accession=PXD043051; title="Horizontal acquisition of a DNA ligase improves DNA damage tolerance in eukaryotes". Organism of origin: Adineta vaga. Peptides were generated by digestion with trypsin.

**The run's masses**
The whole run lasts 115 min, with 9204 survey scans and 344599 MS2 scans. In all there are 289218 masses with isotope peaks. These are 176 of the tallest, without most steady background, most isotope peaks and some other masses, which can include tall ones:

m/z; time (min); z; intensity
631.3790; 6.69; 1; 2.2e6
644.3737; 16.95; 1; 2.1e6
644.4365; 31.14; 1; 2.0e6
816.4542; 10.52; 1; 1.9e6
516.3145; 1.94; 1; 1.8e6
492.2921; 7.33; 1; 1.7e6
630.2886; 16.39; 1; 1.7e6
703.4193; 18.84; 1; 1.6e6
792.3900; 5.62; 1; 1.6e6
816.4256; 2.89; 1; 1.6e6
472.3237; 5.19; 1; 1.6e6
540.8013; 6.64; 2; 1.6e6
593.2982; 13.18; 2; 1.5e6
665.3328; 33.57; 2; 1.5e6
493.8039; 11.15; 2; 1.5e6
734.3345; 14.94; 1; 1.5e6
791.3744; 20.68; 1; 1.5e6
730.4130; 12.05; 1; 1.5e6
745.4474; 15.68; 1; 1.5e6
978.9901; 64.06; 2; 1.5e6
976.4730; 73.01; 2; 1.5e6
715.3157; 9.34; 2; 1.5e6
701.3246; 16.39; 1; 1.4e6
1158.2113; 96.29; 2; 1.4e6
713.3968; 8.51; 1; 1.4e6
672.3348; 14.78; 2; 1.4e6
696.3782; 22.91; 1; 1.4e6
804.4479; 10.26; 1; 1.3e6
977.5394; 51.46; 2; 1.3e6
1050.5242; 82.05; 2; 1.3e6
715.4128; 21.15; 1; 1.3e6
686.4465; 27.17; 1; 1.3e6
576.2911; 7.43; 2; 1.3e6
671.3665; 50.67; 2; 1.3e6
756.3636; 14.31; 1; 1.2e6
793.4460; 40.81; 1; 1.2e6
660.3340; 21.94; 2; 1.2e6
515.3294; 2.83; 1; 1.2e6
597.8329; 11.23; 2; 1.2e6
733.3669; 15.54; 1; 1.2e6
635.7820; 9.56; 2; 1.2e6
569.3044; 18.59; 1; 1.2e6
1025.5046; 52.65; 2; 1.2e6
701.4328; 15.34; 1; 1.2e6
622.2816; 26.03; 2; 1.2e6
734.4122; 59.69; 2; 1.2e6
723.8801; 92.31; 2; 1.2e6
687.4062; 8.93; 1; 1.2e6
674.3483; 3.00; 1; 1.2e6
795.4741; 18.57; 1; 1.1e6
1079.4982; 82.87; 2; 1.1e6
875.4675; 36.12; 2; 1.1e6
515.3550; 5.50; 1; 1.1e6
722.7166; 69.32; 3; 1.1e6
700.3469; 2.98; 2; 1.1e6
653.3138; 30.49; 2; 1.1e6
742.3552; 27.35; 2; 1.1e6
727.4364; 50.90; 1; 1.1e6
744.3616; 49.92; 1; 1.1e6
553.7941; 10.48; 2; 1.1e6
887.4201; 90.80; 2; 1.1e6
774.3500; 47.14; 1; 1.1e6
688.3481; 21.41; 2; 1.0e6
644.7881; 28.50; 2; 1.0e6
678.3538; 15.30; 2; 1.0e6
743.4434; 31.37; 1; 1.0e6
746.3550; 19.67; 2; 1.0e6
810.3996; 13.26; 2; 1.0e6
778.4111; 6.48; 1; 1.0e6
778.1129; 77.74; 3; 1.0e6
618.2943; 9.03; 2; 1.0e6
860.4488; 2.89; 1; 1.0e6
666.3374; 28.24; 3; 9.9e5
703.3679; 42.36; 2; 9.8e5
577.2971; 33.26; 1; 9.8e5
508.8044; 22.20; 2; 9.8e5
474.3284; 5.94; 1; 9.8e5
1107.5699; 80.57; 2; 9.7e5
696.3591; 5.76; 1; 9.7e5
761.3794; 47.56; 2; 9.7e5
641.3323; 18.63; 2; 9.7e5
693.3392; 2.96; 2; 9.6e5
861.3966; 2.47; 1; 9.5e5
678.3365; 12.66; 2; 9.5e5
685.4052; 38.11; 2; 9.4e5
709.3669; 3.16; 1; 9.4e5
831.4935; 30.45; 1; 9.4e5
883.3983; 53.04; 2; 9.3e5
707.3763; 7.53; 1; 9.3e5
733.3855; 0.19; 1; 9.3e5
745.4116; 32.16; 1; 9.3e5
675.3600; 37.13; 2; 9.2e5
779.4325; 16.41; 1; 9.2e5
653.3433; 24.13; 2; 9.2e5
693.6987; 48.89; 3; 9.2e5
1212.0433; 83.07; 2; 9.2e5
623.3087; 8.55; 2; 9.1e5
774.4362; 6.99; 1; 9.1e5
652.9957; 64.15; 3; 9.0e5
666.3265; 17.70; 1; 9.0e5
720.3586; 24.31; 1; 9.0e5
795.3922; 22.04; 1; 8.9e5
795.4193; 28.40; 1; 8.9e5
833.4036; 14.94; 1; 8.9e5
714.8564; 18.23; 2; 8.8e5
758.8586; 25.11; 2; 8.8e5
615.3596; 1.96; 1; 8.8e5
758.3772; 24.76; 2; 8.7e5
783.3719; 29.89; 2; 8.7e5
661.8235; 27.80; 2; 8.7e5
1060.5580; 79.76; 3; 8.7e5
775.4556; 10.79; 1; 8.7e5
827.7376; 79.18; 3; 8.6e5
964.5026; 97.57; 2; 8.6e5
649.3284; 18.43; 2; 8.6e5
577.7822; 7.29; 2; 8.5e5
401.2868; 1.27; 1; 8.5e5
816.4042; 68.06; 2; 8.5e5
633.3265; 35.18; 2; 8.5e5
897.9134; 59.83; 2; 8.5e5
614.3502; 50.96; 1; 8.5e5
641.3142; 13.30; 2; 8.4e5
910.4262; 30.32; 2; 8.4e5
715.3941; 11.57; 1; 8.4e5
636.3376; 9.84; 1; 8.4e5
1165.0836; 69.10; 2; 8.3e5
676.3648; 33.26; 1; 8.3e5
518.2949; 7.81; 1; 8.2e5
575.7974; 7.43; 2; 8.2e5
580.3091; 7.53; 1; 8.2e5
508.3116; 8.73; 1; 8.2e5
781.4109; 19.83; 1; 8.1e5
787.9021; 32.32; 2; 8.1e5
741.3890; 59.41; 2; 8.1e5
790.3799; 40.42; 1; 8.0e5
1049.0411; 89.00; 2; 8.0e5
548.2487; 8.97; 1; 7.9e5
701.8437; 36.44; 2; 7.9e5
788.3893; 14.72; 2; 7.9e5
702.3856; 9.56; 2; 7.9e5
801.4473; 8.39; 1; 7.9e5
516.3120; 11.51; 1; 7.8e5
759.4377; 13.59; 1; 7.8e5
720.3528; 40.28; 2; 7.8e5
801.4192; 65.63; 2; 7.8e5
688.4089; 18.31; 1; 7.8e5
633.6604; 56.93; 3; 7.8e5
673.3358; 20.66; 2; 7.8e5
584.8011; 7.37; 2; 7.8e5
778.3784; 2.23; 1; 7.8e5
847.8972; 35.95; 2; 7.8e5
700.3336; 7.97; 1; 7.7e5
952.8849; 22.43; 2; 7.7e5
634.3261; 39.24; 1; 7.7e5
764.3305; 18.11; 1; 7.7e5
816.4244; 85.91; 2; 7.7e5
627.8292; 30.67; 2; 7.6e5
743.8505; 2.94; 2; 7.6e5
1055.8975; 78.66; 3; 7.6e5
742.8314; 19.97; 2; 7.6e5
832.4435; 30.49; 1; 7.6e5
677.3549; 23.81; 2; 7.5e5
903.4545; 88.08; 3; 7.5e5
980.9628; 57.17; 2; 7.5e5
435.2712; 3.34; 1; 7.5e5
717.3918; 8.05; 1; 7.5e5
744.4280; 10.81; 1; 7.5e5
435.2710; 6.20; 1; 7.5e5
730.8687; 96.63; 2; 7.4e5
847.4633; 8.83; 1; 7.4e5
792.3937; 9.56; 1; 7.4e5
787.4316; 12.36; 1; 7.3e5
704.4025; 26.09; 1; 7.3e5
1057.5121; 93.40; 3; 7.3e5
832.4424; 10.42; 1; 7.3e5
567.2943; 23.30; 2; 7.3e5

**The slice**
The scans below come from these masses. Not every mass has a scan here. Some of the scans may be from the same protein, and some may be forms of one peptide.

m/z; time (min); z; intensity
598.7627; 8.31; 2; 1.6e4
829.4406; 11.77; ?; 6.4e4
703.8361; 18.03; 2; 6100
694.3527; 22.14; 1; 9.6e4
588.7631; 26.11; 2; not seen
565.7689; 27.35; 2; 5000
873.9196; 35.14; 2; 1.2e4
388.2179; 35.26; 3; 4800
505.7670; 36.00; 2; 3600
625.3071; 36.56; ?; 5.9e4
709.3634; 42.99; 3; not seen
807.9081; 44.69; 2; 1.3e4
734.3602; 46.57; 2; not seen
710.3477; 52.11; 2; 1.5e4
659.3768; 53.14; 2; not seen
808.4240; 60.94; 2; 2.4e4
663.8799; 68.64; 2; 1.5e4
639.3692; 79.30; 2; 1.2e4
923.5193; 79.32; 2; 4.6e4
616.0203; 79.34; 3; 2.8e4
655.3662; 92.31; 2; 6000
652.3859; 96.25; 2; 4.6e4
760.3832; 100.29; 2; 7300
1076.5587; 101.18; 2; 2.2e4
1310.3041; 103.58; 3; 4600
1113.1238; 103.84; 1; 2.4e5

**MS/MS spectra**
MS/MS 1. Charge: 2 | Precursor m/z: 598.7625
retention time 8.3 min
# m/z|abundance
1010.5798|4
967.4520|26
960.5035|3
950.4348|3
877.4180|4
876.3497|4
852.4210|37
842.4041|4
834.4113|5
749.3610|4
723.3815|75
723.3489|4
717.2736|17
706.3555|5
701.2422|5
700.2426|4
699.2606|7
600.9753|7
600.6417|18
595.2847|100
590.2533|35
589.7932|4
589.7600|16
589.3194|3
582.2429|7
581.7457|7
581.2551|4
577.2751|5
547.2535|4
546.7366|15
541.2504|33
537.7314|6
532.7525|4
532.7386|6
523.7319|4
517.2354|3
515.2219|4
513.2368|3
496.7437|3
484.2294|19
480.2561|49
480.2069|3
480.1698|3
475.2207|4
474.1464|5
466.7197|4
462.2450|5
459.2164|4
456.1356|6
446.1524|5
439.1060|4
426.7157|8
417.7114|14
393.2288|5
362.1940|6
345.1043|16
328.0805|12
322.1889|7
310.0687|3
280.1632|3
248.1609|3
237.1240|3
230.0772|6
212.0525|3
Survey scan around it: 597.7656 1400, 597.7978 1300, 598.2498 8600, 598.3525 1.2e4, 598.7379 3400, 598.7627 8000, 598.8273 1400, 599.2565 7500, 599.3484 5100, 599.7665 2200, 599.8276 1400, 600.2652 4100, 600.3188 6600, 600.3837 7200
Assignments:
322.1889  y2 +FR
393.2288  y3 +A
480.2561  y4 +S
595.2847  y5 +D
723.3815  y6 +K
362.1940  y6++
852.4210  y7 +E
426.7157  y7++
967.4520  y8 +D
484.2294  y8++
541.2504  y9++ +N
230.0772  b2 +DN
345.1043  b3 +D
474.1464  b4 +E
717.2736  b6 +KD
462.2450  y4-H2O
577.2751  y5-H2O
706.3555  y6-NH3
834.4113  y7-H2O
417.7114  y7-H2O++
950.4348  y8-NH3
475.2207  y8-H2O++
532.7386  y9-NH3++
328.0805  b3-NH3
456.1356  b4-H2O
699.2606  b6-H2O
700.2426  b6-NH3
446.1524  a4
589.7600  prec-H2O++
590.2533  prec-NH3++
Putative peptide: DNDEKDSAFR - 99%
Source protein: Transportin-1 (EDS130_LOCUS14979, A0A814GZU1, Adineta ricciae)

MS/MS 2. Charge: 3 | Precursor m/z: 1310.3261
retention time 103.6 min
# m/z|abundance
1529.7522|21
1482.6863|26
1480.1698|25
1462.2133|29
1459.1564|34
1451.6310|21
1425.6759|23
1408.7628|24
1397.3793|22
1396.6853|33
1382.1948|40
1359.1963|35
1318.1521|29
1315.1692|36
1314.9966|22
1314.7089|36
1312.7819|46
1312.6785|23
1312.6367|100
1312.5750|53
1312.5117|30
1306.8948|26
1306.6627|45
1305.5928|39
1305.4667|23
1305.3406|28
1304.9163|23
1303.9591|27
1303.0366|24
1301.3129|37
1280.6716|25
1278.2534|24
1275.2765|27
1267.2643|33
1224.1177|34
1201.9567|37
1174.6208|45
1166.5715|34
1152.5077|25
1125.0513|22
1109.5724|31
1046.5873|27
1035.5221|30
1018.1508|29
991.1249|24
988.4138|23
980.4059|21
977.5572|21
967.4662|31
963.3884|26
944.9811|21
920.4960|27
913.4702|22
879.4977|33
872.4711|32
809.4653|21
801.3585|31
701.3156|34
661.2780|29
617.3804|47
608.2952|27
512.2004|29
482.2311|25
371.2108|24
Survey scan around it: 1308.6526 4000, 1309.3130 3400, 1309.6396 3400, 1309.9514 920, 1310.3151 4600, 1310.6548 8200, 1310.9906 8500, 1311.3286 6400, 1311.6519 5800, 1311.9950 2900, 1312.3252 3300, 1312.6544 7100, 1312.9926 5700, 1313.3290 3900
Assignments:
617.3804  y5
1166.5715  y9
913.4702  y15++
1315.1692  y23++
701.3156  b6
1382.1948  b25++
1306.6627  y23-NH3++
Putative peptide: NDDKDLFPLLEC[Carbamidomethyl]LSSIATALQTGFLPYC[Carbamidomethyl]EPVFVR - 55%
Source protein: a variant or close relative of Transportin-1 (EDS130_LOCUS14979, A0A814GZU1, Adineta ricciae), if the peptide is right

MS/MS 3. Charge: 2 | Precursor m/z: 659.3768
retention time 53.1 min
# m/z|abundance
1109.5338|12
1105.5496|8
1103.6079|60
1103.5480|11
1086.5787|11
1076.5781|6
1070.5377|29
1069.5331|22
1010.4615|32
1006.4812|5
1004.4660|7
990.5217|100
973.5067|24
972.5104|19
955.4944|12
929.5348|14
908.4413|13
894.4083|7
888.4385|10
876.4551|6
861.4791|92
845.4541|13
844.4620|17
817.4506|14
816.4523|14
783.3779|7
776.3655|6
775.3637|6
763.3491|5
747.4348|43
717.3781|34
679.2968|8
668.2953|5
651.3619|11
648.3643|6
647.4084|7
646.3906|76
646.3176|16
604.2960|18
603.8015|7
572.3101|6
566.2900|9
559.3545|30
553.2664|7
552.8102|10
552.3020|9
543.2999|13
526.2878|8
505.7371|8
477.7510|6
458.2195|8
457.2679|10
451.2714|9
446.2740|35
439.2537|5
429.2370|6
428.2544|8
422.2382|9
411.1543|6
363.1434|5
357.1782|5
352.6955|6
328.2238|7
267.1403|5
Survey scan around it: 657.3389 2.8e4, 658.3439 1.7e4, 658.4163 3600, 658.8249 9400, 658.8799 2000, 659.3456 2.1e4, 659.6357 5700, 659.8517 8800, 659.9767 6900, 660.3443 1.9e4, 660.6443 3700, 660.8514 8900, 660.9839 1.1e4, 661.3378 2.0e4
Assignments:
446.2740  y4
559.3545  y5 +I
646.3906  y6 +S
747.4348  y7 +T
861.4791  y8 +N
990.5217  y9 +E
1103.6079  y10 +L
552.3020  y10++
328.2238  b3 +TLL
457.2679  b4 +E
973.5067  b9
428.2544  y4-H2O
844.4620  y8-NH3
422.2382  y8-H2O++
972.5104  y9-H2O
1086.5787  y10-NH3
543.2999  y10-H2O++
439.2537  b4-H2O
955.4944  b9-H2O
357.1782  int LEN
Putative peptide: TLLENTSITIGR - 99%
Source protein: a variant or close relative of Transportin-1 (EDS130_LOCUS14979, A0A814GZU1, Adineta ricciae)

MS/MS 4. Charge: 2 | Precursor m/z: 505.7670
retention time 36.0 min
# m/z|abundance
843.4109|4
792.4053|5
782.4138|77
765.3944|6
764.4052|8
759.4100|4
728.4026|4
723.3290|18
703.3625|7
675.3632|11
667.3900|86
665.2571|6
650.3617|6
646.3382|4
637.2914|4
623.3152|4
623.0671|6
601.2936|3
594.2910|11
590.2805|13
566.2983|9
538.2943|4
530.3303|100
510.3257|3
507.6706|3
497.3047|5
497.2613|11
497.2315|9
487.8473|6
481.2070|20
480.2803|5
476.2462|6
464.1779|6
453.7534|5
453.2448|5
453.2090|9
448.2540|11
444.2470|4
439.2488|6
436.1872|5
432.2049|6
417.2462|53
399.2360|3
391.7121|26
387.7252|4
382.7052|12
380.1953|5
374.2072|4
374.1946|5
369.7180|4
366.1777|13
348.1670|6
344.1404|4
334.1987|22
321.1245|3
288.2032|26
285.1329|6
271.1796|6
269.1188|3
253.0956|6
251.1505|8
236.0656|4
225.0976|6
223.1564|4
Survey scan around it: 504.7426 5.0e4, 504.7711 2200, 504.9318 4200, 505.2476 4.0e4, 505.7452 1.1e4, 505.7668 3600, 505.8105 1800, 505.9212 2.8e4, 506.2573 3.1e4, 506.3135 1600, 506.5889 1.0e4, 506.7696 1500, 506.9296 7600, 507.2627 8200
Assignments:
288.2032  y2 +LR
417.2462  y3 +E
530.3303  y4 +I
667.3900  y5 +H
334.1987  y5++
782.4138  y6 +D
391.7121  y6++
448.2540  y7++ +L
481.2070  b4
594.2910  b5 +I
723.3290  b6 +E
271.1796  y2-NH3
399.2360  y3-H2O
650.3617  y5-NH3
764.4052  y6-H2O
765.3944  y6-NH3
382.7052  y6-H2O++
439.2488  y7-H2O++
453.2090  a4
566.2983  a5
223.1564  int HI-CO
225.0976  int DH-CO
251.1505  int HI
253.0956  int DH
366.1777  int LDH
380.1953  int HIE
Putative peptide: DLDHIELR - 99%
Source protein: EF-hand domain-containing protein (EDS130_LOCUS22881, A0A813RFD2, Adineta ricciae)

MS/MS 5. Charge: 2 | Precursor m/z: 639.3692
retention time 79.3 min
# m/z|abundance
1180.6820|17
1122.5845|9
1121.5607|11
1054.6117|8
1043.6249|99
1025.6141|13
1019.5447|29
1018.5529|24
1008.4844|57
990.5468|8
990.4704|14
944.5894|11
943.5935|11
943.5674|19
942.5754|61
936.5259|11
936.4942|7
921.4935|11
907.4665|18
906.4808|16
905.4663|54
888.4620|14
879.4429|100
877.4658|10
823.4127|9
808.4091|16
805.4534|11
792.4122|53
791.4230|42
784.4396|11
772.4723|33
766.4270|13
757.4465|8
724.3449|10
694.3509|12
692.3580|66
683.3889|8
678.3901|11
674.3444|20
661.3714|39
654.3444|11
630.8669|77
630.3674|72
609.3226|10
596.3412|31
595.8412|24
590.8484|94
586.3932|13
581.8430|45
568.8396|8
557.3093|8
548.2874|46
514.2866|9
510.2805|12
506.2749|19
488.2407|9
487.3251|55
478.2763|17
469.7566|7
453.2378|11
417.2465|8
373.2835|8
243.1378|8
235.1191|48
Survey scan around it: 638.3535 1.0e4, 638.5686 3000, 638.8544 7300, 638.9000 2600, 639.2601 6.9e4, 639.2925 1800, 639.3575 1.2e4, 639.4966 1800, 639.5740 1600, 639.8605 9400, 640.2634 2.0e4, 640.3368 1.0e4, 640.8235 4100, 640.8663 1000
Assignments:
373.2835  y3 +ILK
487.3251  y4 +N
586.3932  y5 +V
772.4723  y6 +W
942.5754  y8 +GL
1043.6249  y9 +T
1180.6820  y10 +H
590.8484  y10++
235.1191  b2 +PH
506.2749  b5 +TGL
692.3580  b6 +W
791.4230  b7 +V
905.4663  b8 +N
453.2378  b8++
1018.5529  b9 +I
1025.6141  y9-H2O
581.8430  y10-H2O++
674.3444  b6-H2O
557.3093  b10-H2O++
478.2763  a5
877.4658  a8
630.3674  prec-H2O++
630.8669  prec-NH3++
Putative peptide: PHTGLWVNILK - 99%
Source protein: ChrR-like cupin domain-containing protein (IZO911_LOCUS9823, A0A813WC74, Adineta steineri)

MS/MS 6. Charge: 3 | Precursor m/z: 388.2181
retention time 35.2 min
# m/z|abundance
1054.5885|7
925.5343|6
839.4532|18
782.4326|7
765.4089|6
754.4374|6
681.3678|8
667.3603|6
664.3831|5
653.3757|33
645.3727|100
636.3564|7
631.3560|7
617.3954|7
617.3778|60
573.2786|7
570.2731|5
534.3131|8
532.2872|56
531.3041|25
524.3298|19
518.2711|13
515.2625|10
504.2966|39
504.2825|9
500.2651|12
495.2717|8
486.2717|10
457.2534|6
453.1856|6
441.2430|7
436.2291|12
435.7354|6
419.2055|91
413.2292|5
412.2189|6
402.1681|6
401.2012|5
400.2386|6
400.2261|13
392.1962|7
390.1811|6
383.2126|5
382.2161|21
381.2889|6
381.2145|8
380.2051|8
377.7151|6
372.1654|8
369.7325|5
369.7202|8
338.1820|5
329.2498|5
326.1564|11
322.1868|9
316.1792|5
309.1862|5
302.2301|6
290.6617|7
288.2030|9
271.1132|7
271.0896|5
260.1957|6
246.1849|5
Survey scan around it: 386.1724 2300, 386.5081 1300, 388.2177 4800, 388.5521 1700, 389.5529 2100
Assignments:
381.2145  y3 +SFK
518.2711  y4 +H
631.3560  y5 +L
316.1792  y5++
419.2055  b3 +FRD
532.2872  b4 +I
645.3727  b5 +L
782.4326  b6 +H
500.2651  y4-H2O
515.2625  b4-NH3
765.4089  b6-NH3
504.2966  a4
617.3778  a5
754.4374  a6
382.2161  prec-H2O+++
338.1820  int LHS
372.1654  int HSF
Putative peptide: FRDILHSFK - 65%
Source protein: Transportin-1 (EDS130_LOCUS14979, A0A814GZU1, Adineta ricciae), if the peptide is right

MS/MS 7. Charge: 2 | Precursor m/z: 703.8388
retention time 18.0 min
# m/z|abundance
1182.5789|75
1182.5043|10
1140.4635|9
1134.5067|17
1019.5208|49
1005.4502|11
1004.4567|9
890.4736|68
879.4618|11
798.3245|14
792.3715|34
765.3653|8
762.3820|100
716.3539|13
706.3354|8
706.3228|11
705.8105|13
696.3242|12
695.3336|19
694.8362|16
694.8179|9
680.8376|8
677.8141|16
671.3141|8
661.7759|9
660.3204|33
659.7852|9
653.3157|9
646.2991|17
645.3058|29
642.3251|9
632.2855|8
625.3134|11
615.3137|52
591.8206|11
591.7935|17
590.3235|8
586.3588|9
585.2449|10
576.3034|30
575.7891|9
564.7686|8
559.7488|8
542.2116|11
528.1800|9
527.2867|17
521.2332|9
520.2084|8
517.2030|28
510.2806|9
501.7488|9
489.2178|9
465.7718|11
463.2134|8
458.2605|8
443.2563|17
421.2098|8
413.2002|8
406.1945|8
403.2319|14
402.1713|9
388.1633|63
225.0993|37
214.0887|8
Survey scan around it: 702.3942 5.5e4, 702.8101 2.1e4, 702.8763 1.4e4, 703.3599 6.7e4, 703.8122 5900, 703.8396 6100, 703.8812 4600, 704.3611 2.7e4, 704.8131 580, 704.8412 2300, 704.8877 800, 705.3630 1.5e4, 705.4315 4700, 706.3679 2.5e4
Assignments:
403.2319  y3 +EVR
615.3137  y5 +PD
762.3820  y6 +F
890.4736  y7 +K
1019.5208  y8 +E
1182.5789  y9 +Y
591.7935  y9++
660.3204  y10++ +H
225.0993  b2 +SH
388.1633  b3 +Y
517.2030  b4 +E
645.3058  b5 +K
792.3715  b6 +F
1004.4567  b8 +PD
501.7488  y8-NH3++
694.8362  prec-H2O++
695.3336  prec-NH3++
421.2098  int YEK
Putative peptide: SHYEKFPDEVR - 99%
Source protein: a variant or close relative of Transportin-1 (EDS130_LOCUS14979, A0A814GZU1, Adineta ricciae)

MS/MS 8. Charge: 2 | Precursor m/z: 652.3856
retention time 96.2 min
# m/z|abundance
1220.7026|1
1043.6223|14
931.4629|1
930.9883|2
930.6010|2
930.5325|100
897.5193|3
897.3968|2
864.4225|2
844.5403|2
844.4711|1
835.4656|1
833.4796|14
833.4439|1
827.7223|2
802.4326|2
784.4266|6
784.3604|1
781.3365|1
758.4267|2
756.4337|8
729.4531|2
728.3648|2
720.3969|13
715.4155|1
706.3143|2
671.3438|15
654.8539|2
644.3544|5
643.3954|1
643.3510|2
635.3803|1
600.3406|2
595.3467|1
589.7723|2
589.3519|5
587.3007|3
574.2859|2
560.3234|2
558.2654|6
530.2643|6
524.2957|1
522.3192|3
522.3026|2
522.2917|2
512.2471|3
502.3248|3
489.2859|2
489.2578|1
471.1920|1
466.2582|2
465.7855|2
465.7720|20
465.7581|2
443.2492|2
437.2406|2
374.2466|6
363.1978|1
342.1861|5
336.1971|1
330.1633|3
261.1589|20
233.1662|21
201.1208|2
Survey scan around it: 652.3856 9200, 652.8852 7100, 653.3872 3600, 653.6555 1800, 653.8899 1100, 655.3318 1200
Assignments:
502.3248  y4
589.3519  y5 +S
720.3969  y6 +M
833.4796  y7 +L
930.5325  y8 +P
465.7720  y8++
1043.6223  y9 +I
522.3192  y9++
261.1589  b2 +FL
374.2466  b3 +I
715.4155  b6 +PLM
233.1662  a2
643.3954  prec-H2O++
342.1861  int PLM
443.2492  int SELL
671.3438  int PLMSEL
Putative peptide: FLIPLMSELLK - 98%
Source protein: Transportin-1 (EDS130_LOCUS14979, A0A814GZU1, Adineta ricciae)

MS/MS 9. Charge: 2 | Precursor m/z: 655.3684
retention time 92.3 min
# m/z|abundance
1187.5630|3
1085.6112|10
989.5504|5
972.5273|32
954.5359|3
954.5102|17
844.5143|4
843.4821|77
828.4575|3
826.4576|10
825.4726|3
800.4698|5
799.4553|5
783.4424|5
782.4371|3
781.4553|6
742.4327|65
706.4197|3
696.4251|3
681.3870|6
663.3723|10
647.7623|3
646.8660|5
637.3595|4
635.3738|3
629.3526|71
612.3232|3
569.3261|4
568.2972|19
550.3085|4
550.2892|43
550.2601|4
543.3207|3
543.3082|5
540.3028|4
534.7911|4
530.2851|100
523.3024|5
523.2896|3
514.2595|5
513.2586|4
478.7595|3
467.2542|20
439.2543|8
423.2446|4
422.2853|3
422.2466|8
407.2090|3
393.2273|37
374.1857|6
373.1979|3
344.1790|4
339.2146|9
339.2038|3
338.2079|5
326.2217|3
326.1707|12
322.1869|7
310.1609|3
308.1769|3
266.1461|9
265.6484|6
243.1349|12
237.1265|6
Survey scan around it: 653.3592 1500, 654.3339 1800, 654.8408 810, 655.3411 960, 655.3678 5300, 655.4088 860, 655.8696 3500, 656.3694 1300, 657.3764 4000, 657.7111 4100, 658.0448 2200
Assignments:
322.1869  y2 +FR
393.2273  y3 +A
530.2851  y4 +H
629.3526  y5 +V
742.4327  y6 +L
843.4821  y7 +T
422.2466  y7++
972.5273  y8 +E
1085.6112  y9 +L
543.3082  y9++
338.2079  b3 +[Gln->pyro-Glu]-QIL
467.2542  b4 +E
568.2972  b5 +T
681.3870  b6 +L
513.2586  y4-NH3
612.3232  y5-NH3
825.4726  y7-H2O
826.4576  y7-NH3
954.5102  y8-H2O
534.7911  y9-NH3++
550.2892  b5-H2O
663.3723  b6-H2O
439.2543  a4
540.3028  a5
243.1349  int LE
326.1707  int LET-H2O
344.1790  int LET
Putative peptide: [Gln->pyro-Glu]-QILETLVHAFR - 99%
Source protein: Transportin-1 (EDS130_LOCUS14979, A0A814GZU1, Adineta ricciae)

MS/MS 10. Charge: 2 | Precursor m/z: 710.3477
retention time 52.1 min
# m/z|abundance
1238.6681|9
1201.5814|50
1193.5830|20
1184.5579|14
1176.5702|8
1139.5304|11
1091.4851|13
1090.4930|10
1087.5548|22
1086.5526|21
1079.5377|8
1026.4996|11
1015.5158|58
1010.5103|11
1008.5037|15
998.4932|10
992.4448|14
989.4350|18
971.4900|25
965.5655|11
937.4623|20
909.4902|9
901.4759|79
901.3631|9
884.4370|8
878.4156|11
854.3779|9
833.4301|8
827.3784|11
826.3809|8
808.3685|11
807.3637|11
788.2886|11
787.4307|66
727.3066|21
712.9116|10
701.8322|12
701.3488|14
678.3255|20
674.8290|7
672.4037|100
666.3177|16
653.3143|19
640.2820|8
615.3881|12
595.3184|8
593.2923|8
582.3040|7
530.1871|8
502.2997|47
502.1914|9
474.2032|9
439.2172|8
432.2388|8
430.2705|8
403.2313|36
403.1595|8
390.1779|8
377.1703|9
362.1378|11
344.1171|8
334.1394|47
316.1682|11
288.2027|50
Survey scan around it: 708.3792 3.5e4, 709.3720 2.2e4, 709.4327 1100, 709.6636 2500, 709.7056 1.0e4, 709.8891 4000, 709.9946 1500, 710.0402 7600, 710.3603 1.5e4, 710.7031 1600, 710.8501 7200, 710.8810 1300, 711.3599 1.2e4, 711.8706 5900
Assignments:
288.2027  y2 +LR
403.2313  y3 +D
502.2997  y4 +V
615.3881  y5 +I
672.4037  y6 +G
787.4307  y7 +D
901.4759  y8 +N
1015.5158  y9 +N
1086.5526  y10 +A
1201.5814  y11 +D
674.8290  y12++ +F
334.1394  b3 +AFD
998.4932  y9-NH3
1184.5579  y11-NH3
666.3177  y12-NH3++
502.1914  b5-NH3
788.2886  b8-NH3
901.3631  b9-NH3
701.8322  prec-NH3++
344.1171  int NND
1087.5548  y10 13C
Putative peptide: AFDANNDGIVDLR - 99%
Source protein: EF-hand domain-containing protein (EDS130_LOCUS22881, A0A813RFD2, Adineta ricciae)

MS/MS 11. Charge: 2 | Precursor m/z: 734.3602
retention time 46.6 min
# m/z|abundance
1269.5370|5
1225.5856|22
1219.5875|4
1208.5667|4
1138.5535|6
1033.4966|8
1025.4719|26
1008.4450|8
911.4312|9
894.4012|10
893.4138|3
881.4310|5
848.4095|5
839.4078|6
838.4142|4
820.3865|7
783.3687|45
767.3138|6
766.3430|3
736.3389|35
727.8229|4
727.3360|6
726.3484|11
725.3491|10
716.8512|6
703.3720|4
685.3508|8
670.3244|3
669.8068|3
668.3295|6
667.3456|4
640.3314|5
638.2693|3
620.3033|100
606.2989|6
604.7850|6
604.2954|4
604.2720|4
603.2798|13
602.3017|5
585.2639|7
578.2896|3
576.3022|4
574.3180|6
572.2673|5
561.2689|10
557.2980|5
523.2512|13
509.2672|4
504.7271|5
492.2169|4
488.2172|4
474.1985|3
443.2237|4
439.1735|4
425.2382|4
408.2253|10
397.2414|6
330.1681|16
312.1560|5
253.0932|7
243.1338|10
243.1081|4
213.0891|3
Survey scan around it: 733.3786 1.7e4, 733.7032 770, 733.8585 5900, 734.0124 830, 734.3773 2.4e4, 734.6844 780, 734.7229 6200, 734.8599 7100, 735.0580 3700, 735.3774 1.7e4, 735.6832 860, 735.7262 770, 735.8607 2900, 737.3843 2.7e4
Assignments:
408.2253  y3 +FNK
523.2512  y4 +D
620.3033  y5 +P
783.3687  y6 +Y
911.4312  y7 +Q
1025.4719  y8 +N
1138.5535  y9 +L
1225.5856  y10 +S
243.1338  b2 +LE
330.1681  b3 +S
557.2980  b5 +LN
685.3508  b6 +Q
848.4095  b7 +Y
603.2798  y5-NH3
766.3430  y6-NH3
893.4138  y7-H2O
894.4012  y7-NH3
1008.4450  y8-NH3
504.7271  y8-NH3++
561.2689  y9-NH3++
1208.5667  y10-NH3
604.2954  y10-H2O++
604.7850  y10-NH3++
312.1560  b3-H2O
425.2382  b4-H2O
667.3456  b6-H2O
668.3295  b6-NH3
725.3491  prec-H2O++
213.0891  int PD
243.1081  int NQ
443.2237  int SLNQ
474.1985  int PDFN
Putative peptide: LESLNQYPDFNK - 99%
Source protein: Transportin-1 (EDS130_LOCUS14979, A0A814GZU1, Adineta ricciae)

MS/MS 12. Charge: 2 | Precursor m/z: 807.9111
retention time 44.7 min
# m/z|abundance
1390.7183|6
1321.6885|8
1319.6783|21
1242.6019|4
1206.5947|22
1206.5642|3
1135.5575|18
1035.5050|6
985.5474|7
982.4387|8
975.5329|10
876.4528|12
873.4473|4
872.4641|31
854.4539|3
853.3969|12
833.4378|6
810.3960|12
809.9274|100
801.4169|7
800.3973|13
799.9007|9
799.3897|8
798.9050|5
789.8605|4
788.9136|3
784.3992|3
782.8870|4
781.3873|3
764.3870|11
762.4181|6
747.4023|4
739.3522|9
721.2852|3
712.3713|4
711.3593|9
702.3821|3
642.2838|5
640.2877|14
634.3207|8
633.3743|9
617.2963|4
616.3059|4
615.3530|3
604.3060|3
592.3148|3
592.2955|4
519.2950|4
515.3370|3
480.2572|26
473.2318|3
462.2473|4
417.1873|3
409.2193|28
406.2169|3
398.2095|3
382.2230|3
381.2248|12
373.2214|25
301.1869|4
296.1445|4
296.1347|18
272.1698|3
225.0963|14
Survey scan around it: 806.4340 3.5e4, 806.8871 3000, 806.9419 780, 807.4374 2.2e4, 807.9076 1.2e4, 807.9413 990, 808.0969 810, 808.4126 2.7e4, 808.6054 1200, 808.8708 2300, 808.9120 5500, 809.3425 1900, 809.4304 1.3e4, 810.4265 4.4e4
Assignments:
272.1698  y2 +PR
373.2214  y3 +T
633.3743  y5 +FI
762.4181  y6 +E
876.4528  y7 +N
975.5329  y8 +V
1135.5575  y9 +C[Carbamidomethyl]
1206.5947  y10 +A
1319.6783  y11 +I
1390.7183  y12 +A
764.3870  y13++ +H
225.0963  b2 +SH
296.1347  b3 +A
409.2193  b4 +I
480.2572  b5 +A
640.2877  b6 +C[Carbamidomethyl]
739.3522  b7 +V
853.3969  b8 +N
982.4387  b9 +E
1242.6019  b11 +FI
615.3530  y5-H2O
462.2473  b5-H2O
381.2248  a4
711.3593  a7
798.9050  prec-H2O++
799.3897  prec-NH3++
Putative peptide: SHAIAC[Carbamidomethyl]VNEFITPR - 99%
Source protein: Transportin-1 (EDS130_LOCUS14979, A0A814GZU1, Adineta ricciae)

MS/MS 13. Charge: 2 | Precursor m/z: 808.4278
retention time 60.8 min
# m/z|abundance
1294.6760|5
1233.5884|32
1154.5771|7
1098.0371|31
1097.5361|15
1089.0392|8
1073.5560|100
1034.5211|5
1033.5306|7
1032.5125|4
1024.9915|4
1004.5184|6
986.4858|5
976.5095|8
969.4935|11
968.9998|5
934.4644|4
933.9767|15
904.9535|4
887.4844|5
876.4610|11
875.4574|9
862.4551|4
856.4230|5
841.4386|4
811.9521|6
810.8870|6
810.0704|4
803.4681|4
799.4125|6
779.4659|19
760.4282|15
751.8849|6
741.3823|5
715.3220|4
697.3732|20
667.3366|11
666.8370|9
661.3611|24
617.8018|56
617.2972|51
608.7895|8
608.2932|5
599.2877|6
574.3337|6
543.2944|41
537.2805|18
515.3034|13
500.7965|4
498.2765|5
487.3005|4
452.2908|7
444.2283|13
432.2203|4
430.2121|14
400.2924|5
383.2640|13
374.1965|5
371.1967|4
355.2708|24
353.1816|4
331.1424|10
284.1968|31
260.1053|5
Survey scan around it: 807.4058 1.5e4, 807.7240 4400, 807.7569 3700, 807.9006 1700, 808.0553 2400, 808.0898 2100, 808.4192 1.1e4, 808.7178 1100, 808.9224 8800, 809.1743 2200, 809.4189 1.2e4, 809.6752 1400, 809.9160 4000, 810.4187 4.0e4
Assignments:
487.3005  y4
574.3337  y5 +S
661.3611  y6 +S
760.4282  y7 +V
875.4574  y8 +D
976.5095  y9 +T
1073.5560  y10 +P
537.2805  y10++
1233.5884  y11 +C[Carbamidomethyl]
617.2972  y11++
666.8370  y12++ +V
751.8849  y14++ +GL
284.1968  b3 +LGL
383.2640  b4 +V
543.2944  b5 +C[Carbamidomethyl]
856.4230  b8 +PTD
608.2932  y11-H2O++
608.7895  y11-NH3++
355.2708  a4
515.3034  a5
799.4125  prec-H2O++
260.1053  int VC[Carbamidomethyl]
430.2121  int GLVC[Carbamidomethyl]
617.8018  y11++ 13C
667.3366  y12++ 13C
Putative peptide: LGLVC[Carbamidomethyl]PTDVSSQLAR - 99%
Source protein: Transportin-1 (EDS130_LOCUS14979, A0A814GZU1, Adineta ricciae)

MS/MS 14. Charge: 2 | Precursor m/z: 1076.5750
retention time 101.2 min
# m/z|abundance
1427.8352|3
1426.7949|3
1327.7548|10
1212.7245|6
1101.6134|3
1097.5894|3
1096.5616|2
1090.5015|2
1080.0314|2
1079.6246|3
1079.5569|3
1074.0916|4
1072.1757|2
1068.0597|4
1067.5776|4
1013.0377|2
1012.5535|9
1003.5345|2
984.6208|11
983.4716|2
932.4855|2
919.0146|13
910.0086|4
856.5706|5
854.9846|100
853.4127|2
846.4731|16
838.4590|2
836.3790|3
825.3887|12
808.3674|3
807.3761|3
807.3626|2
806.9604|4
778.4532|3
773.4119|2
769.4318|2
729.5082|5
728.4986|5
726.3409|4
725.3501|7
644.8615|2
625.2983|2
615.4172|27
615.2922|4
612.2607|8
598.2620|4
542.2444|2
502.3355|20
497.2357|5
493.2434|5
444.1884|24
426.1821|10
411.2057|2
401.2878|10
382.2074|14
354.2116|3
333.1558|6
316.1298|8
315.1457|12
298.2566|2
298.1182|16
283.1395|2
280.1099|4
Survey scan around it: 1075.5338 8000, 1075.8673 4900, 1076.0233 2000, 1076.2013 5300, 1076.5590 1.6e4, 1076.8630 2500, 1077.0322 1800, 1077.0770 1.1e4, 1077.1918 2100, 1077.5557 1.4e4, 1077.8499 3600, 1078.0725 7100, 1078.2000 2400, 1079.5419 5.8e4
Assignments:
401.2878  y3 +LLR
502.3355  y4 +T
615.4172  y5 +L
728.4986  y6 +I
856.5706  y7 +Q
984.6208  y8 +Q
1212.7245  y10 +DL
1327.7548  y11 +D
854.9846  y15++
919.0146  y16++ +Q
316.1298  b2 +[Acetyl]-SW
444.1884  b3 +Q
598.2620  b5 +PG
825.3887  b7 +QV
769.4318  y13-NH3++
846.4731  y15-NH3++
910.0086  y16-H2O++
1003.5345  y17-NH3++
298.1182  b2-H2O
426.1821  b3-H2O
807.3761  b7-H2O
808.3674  b7-NH3
1067.5776  prec-H2O++
1068.0597  prec-NH3++
283.1395  int QPG
315.1457  int WQ
382.2074  int PGQV
497.2357  int PGQVD
612.2607  int PGQVDD
Putative peptide: [Acetyl]-SWQPGQVDDLQQILTLLR - 99%
Source protein: Transportin-1 (EDS130_LOCUS14979, A0A814GZU1, Adineta ricciae)

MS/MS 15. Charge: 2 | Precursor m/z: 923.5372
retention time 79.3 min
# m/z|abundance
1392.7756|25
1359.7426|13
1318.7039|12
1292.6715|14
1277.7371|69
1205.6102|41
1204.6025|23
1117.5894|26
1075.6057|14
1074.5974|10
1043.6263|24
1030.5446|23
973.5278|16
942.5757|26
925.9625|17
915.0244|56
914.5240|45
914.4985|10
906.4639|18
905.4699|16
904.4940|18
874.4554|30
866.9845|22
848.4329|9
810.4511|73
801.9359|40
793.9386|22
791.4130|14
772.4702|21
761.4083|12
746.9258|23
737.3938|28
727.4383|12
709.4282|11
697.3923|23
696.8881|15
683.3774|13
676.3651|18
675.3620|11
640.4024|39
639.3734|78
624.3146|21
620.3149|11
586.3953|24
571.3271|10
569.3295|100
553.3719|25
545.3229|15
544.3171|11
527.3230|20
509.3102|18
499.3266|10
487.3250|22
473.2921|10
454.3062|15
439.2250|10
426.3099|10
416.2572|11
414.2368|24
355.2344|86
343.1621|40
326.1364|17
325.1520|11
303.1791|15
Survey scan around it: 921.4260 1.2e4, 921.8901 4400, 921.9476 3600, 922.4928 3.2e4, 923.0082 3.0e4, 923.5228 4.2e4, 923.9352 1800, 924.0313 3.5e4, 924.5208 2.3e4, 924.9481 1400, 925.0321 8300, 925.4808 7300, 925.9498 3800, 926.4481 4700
Relative to scan 5, this peptide measures about 568.34 Da heavier. The peaks in common include scan 5's y4, y5, y6, y8 and y9. Moved by the same mass, divided by the ion's charge: that scan's b5 to 1074.5974 (b10 here), b7 to 1359.7426 (b12 here), b8++ to 737.3938 (b13++ here).
Assignments:
487.3250  y4
586.3953  y5 +V
772.4702  y6 +W
942.5757  y8 +GL
1043.6263  y9 +T
1277.7371  y11 +PH
639.3734  y11++
1392.7756  y12 +D
696.8881  y12++
810.4511  y14++ +QV
866.9845  y15++ +I
355.2344  b3 +LIQ
454.3062  b4 +V
569.3295  b5 +D
904.4940  b8 +PHT
1074.5974  b10 +GL
1359.7426  b12 +WV
737.3938  b13++ +N
793.9386  b14++ +I
801.9359  y14-NH3++
426.3099  a4
914.5240  prec-H2O++
915.0244  prec-NH3++
343.1621  int QVD
697.3923  y12++ 13C
Putative peptide: LIQVDPHTGLWVNILK - 99%
Source protein: ChrR-like cupin domain-containing protein (IZO911_LOCUS9823, A0A813WC74, Adineta steineri)
Probably mixed in: VLNSLLSSGVAQMAGLGAR (2+), giving y3 303.1791, b4 414.2368, b5 527.3230, y6 544.3171, b6 640.4024, y7 675.3620, b7 727.4383, y9 874.4554, y10 973.5278, y11 1030.5446

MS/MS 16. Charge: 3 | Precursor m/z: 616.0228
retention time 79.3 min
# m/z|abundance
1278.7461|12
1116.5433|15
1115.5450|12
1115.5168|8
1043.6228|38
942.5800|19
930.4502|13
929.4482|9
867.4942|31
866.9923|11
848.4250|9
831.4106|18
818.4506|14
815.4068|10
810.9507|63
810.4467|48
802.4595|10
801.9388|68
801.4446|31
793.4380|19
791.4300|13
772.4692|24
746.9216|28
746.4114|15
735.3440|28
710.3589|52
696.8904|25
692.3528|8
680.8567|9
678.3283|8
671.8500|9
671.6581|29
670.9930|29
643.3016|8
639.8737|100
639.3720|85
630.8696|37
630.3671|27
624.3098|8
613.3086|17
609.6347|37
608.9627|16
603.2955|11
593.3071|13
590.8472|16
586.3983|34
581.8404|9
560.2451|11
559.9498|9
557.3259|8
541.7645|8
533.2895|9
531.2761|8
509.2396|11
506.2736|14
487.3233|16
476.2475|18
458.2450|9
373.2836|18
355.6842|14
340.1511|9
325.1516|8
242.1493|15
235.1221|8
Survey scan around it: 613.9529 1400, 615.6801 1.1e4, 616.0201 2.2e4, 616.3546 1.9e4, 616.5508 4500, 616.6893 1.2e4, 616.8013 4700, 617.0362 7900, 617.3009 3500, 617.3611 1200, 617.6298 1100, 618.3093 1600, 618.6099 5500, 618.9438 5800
The same neutral mass as scan 15, at another charge and at about the same time. The peaks in common include that scan's y5, y6, y8, y9, y11++, y12++, y14++ and y15++.
Assignments:
373.2836  y3 +ILK
487.3233  y4 +N
586.3983  y5 +V
772.4692  y6 +W
942.5800  y8 +GL
1043.6228  y9 +T
590.8472  y10++ +H
639.3720  y11++ +P
696.8904  y12++ +D
746.4114  y13++ +V
810.4467  y14++ +Q
866.9923  y15++ +I
581.8404  y10-H2O++
630.3671  y11-H2O++
630.8696  y11-NH3++
801.4446  y14-H2O++
801.9388  y14-NH3++
671.8500  b12-NH3++
506.2736  int PHTGL
692.3528  int PHTGLW
639.8737  y11++ 13C
810.9507  y14++ 13C
Putative peptide: LIQVDPHTGLWVNILK - 99%
Source protein: ChrR-like cupin domain-containing protein (IZO911_LOCUS9823, A0A813WC74, Adineta steineri)

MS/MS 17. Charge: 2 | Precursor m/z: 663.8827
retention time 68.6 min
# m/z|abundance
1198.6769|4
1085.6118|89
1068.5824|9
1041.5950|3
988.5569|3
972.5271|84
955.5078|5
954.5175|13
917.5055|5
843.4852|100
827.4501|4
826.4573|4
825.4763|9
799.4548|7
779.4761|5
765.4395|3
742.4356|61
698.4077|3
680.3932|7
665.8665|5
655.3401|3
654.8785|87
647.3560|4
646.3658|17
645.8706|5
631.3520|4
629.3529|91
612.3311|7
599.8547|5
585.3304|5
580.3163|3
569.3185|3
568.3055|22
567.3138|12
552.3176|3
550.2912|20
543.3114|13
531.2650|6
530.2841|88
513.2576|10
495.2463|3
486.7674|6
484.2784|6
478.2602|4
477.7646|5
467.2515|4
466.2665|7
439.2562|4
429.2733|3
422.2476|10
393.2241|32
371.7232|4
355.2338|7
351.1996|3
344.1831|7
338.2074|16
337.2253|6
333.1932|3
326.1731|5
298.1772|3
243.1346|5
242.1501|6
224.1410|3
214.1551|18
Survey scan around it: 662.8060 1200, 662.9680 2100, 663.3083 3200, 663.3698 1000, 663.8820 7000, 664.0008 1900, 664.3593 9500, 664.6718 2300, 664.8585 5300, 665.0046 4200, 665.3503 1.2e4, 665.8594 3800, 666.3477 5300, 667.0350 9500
Against scan 9, the neutral mass is about 17.03 Da heavier. The peaks in common include that scan's y4, y5, y6, y7, y7++, y8, y9 and y9++. Moved by the same mass: scan 9's b3 to 355.2338, b4 to 484.2784, b5 to 585.3304, b6 to 698.4077.
Assignments:
393.2241  y3 +AFR
530.2841  y4 +H
629.3529  y5 +V
742.4356  y6 +L
371.7232  y6++
843.4852  y7 +T
422.2476  y7++
972.5271  y8 +E
486.7674  y8++
1085.6118  y9 +L
543.3114  y9++
599.8547  y10++ +I
242.1501  b2 +QI
355.2338  b3 +L
484.2784  b4 +E
585.3304  b5 +T
698.4077  b6 +L
513.2576  y4-NH3
612.3311  y5-NH3
825.4763  y7-H2O
826.4573  y7-NH3
954.5175  y8-H2O
955.5078  y8-NH3
477.7646  y8-H2O++
478.2602  y8-NH3++
1068.5824  y9-NH3
224.1410  b2-H2O
337.2253  b3-H2O
338.2074  b3-NH3
466.2665  b4-H2O
467.2515  b4-NH3
567.3138  b5-H2O
568.3055  b5-NH3
680.3932  b6-H2O
779.4761  b7-H2O
917.5055  b8-NH3
988.5569  b9-NH3
214.1551  a2
654.8785  prec-H2O++
243.1346  int LE
326.1731  int LET-H2O
344.1831  int LET
Putative peptide: QILETLVHAFR - 99%
Source protein: Transportin-1 (EDS130_LOCUS14979, A0A814GZU1, Adineta ricciae)

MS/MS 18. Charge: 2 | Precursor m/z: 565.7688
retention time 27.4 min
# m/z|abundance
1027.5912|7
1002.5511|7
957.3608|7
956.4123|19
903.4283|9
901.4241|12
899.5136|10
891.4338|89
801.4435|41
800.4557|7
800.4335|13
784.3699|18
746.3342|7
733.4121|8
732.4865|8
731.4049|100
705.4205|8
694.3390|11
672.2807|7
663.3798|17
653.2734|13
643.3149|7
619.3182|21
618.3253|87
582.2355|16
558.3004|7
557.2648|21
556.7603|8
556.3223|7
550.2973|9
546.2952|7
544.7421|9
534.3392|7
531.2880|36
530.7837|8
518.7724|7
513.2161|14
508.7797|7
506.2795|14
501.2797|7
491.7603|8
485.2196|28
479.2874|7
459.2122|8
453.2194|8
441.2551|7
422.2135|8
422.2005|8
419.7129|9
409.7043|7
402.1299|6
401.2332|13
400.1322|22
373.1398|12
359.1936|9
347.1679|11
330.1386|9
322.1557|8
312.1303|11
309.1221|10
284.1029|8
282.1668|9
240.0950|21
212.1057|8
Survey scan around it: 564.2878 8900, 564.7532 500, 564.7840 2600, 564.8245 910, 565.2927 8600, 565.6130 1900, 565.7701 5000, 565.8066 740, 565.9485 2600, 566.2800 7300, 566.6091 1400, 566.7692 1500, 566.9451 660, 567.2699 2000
Assignments:
347.1679  y3 +GDR
531.2880  y5 +AL
618.3253  y6 +S
731.4049  y7 +I
891.4338  y8 +C[Carbamidomethyl]
240.0950  b2 +QE[Dehydrated]
400.1322  b3 +C[Carbamidomethyl]
513.2161  b4 +I
784.3699  b7 +SAL
956.4123  b9 +GD
330.1386  y3-NH3
582.2355  b5-H2O
653.2734  b6-H2O
212.1057  a2
485.2196  a4
556.7603  prec-H2O++
Putative peptide: QE[Dehydrated]C[Carbamidomethyl]ISALGDR - 60% / QE[Dehydrated]C[Carbamidomethyl]LSALGDR - 25%
The I/L forms fit the peaks equally well.
Source protein: Transportin-1 (EDS130_LOCUS14979, A0A814GZU1, Adineta ricciae)

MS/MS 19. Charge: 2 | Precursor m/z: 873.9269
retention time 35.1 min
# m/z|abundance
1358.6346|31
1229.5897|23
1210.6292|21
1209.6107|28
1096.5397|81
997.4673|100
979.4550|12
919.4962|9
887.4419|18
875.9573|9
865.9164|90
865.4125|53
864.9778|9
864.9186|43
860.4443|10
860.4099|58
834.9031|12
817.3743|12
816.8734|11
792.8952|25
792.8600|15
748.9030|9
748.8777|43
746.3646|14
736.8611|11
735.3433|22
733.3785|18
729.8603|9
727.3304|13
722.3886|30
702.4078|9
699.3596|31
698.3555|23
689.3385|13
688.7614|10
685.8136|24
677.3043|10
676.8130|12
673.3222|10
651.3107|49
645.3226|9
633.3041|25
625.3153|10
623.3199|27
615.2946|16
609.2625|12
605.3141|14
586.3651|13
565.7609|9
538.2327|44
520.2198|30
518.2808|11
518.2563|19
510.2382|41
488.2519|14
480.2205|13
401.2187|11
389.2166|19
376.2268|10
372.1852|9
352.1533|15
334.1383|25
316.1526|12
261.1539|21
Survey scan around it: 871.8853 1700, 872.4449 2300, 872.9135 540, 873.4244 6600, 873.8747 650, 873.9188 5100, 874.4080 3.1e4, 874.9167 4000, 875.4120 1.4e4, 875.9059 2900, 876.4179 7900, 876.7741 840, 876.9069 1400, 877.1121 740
Assignments: none made
Putative peptide: unassigned

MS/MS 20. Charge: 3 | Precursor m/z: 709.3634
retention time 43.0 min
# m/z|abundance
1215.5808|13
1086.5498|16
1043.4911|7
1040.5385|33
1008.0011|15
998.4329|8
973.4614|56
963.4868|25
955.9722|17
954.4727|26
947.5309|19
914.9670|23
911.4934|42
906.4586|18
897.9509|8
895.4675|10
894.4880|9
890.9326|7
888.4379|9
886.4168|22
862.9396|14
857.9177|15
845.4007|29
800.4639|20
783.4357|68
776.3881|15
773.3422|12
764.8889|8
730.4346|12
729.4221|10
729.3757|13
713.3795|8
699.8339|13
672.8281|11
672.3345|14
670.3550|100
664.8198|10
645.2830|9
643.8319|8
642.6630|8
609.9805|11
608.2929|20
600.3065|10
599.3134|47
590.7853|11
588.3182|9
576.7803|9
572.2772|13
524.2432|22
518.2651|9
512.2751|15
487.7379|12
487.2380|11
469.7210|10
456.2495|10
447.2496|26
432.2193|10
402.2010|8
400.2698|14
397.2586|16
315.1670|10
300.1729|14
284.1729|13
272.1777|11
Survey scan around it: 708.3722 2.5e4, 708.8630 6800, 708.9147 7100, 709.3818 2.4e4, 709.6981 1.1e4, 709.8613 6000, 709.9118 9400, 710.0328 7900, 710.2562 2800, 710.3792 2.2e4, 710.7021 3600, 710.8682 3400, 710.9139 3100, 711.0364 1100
Assignments:
284.1729  y2 +HK
397.2586  y3 +I
512.2751  y4 +D
1040.5385  y9
862.9396  y15++
906.4586  y16++ +S
963.4868  y17++ +N
642.6630  y17+++
315.1670  b3 +SIN
402.2010  b4 +S
845.4007  b8
973.4614  b9 +Q
487.2380  b9++
1086.5498  b10 +I
897.9509  y16-NH3++
954.4727  y17-H2O++
487.7379  b9++ 13C
Putative peptide: SINSGKEEQIDQLATDIHK - 99%
Source protein: EF-hand domain-containing protein (EDS130_LOCUS22881, A0A813RFD2, Adineta ricciae)

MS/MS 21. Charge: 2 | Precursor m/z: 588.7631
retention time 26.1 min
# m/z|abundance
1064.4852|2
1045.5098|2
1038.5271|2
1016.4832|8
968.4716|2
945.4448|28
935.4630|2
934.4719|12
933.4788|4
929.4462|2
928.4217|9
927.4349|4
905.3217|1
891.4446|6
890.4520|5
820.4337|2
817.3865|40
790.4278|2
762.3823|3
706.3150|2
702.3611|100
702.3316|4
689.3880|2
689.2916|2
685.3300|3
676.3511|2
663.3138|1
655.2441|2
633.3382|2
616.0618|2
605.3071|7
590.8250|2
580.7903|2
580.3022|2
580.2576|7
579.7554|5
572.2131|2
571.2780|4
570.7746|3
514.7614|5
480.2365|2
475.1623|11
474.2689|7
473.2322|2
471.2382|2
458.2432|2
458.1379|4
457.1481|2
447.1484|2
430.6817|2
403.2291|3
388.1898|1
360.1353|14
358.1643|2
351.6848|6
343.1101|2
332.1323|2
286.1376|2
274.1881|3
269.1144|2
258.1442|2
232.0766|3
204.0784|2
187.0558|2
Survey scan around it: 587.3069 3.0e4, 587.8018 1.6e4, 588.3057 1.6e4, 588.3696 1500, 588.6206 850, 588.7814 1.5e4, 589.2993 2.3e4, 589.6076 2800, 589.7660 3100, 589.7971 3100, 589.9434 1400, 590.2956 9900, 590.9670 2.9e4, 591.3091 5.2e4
Assignments:
274.1881  y2 +VR
403.2291  y3 +E
474.2689  y4 +A
605.3071  y5 +M
702.3611  y6 +P
351.6848  y6++
817.3865  y7 +D
945.4448  y8 +Q
473.2322  y8++
1016.4832  y9 +A
232.0766  b2 +C[Carbamidomethyl]A
360.1353  b3 +Q
475.1623  b4 +D
572.2131  b5 +P
685.3300  y6-NH3
927.4349  y8-H2O
928.4217  y8-NH3
343.1101  b3-NH3
457.1481  b4-H2O
458.1379  b4-NH3
204.0784  a2
579.7554  prec-H2O++
580.2576  prec-NH3++
Putative peptide: C[Carbamidomethyl]AQDPMAEVR - 99%
Source protein: Transportin-1 (EDS130_LOCUS14979, A0A814GZU1, Adineta ricciae)

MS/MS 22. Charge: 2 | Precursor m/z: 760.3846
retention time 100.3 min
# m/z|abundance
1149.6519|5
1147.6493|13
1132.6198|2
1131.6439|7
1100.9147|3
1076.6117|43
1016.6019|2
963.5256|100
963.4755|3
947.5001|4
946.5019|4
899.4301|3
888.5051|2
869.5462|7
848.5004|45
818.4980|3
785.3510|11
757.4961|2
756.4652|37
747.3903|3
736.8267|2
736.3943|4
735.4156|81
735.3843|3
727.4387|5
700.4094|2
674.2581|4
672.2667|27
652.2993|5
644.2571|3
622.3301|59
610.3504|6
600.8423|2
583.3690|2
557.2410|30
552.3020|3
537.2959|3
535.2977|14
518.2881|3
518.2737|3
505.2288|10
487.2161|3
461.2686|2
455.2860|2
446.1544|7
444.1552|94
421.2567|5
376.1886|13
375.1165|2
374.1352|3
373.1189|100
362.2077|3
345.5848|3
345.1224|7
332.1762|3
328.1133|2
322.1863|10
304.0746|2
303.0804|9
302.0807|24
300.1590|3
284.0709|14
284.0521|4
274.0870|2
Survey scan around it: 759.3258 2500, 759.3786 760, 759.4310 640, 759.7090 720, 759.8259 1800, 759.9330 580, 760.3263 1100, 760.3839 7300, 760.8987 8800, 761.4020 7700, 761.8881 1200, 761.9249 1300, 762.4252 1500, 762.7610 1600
Assignments:
322.1863  y2 +FR
421.2567  y3 +V
535.2977  y4 +N
622.3301  y5 +S
735.4156  y6 +L
848.5004  y7 +I
963.5256  y8 +D
1076.6117  y9 +L
1147.6493  y10 +A
302.0807  b3 +C[Pyro-carbamidomethyl]SA
373.1189  b4 +A
444.1552  b5 +A
557.2410  b6 +L
672.2667  b7 +D
785.3510  b8 +I
518.2737  y4-NH3
946.5019  y8-NH3
600.8423  y11-H2O++
284.0709  b3-H2O
274.0870  a3
345.1224  a4
455.2860  int LDIL
947.5001  y8-NH3 13C
Putative peptide: C[Pyro-carbamidomethyl]SAAALDILSNVFR - 70%
Source protein: Transportin-1 (EDS130_LOCUS14979, A0A814GZU1, Adineta ricciae), if the peptide is right

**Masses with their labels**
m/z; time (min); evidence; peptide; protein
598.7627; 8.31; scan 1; DNDEKDSAFR; Transportin-1 (A0A814GZU1)
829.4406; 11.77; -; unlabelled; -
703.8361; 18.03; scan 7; SHYEKFPDEVR; a variant or close relative of Transportin-1 (A0A814GZU1)
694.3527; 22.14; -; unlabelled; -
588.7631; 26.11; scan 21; C[Carbamidomethyl]AQDPMAEVR; Transportin-1 (A0A814GZU1)
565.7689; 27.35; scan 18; QE[Dehydrated]C[Carbamidomethyl]ISALGDR (I or L uncertain); Transportin-1 (A0A814GZU1)
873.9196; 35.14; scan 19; unlabelled; -
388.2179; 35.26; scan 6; FRDILHSFK (uncertain); Transportin-1 (A0A814GZU1), if the peptide is right
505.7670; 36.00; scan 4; DLDHIELR; EF-hand domain-containing protein (A0A813RFD2)
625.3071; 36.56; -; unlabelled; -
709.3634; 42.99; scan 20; SINSGKEEQIDQLATDIHK; EF-hand domain-containing protein (A0A813RFD2)
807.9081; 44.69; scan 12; SHAIAC[Carbamidomethyl]VNEFITPR; Transportin-1 (A0A814GZU1)
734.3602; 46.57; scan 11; LESLNQYPDFNK; Transportin-1 (A0A814GZU1)
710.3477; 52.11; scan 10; AFDANNDGIVDLR; EF-hand domain-containing protein (A0A813RFD2)
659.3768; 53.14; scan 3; TLLENTSITIGR; a variant or close relative of Transportin-1 (A0A814GZU1)
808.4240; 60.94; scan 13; LGLVC[Carbamidomethyl]PTDVSSQLAR; Transportin-1 (A0A814GZU1)
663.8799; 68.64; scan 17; QILETLVHAFR; Transportin-1 (A0A814GZU1)
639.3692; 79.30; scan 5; PHTGLWVNILK; ChrR-like cupin domain-containing protein (A0A813WC74)
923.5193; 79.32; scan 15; LIQVDPHTGLWVNILK; ChrR-like cupin domain-containing protein (A0A813WC74)
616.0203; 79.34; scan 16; LIQVDPHTGLWVNILK; ChrR-like cupin domain-containing protein (A0A813WC74)
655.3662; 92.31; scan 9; [Gln->pyro-Glu]-QILETLVHAFR; Transportin-1 (A0A814GZU1)
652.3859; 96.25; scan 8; FLIPLMSELLK; Transportin-1 (A0A814GZU1)
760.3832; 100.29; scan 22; C[Pyro-carbamidomethyl]SAAALDILSNVFR (uncertain); Transportin-1 (A0A814GZU1), if the peptide is right
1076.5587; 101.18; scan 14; [Acetyl]-SWQPGQVDDLQQILTLLR; Transportin-1 (A0A814GZU1)
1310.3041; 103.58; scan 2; NDDKDLFPLLEC[Carbamidomethyl]LSSIATALQTGFLPYC[Carbamidomethyl]EPVFVR (uncertain); a variant or close relative of Transportin-1 (A0A814GZU1), if the peptide is right
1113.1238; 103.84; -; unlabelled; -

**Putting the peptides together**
- Scans 1, 3, 7, 8, 9, 11, 12, 13, 14, 17, 18 and 21: 11 peptides of Transportin-1 (EDS130_LOCUS14979, A0A814GZU1, Adineta ricciae) or of its close relatives. Scans 2, 6 and 22 may belong here too.
- Scans 4, 10 and 20: 3 peptides of EF-hand domain-containing protein (EDS130_LOCUS22881, A0A813RFD2, Adineta ricciae). These scans cover residues 58-89 and 165-172 of its 204 residues.
- Scans 5, 15 and 16: 2 peptides of ChrR-like cupin domain-containing protein (IZO911_LOCUS9823, A0A813WC74, Adineta steineri). These scans cover residues 201-216 of its 342 residues.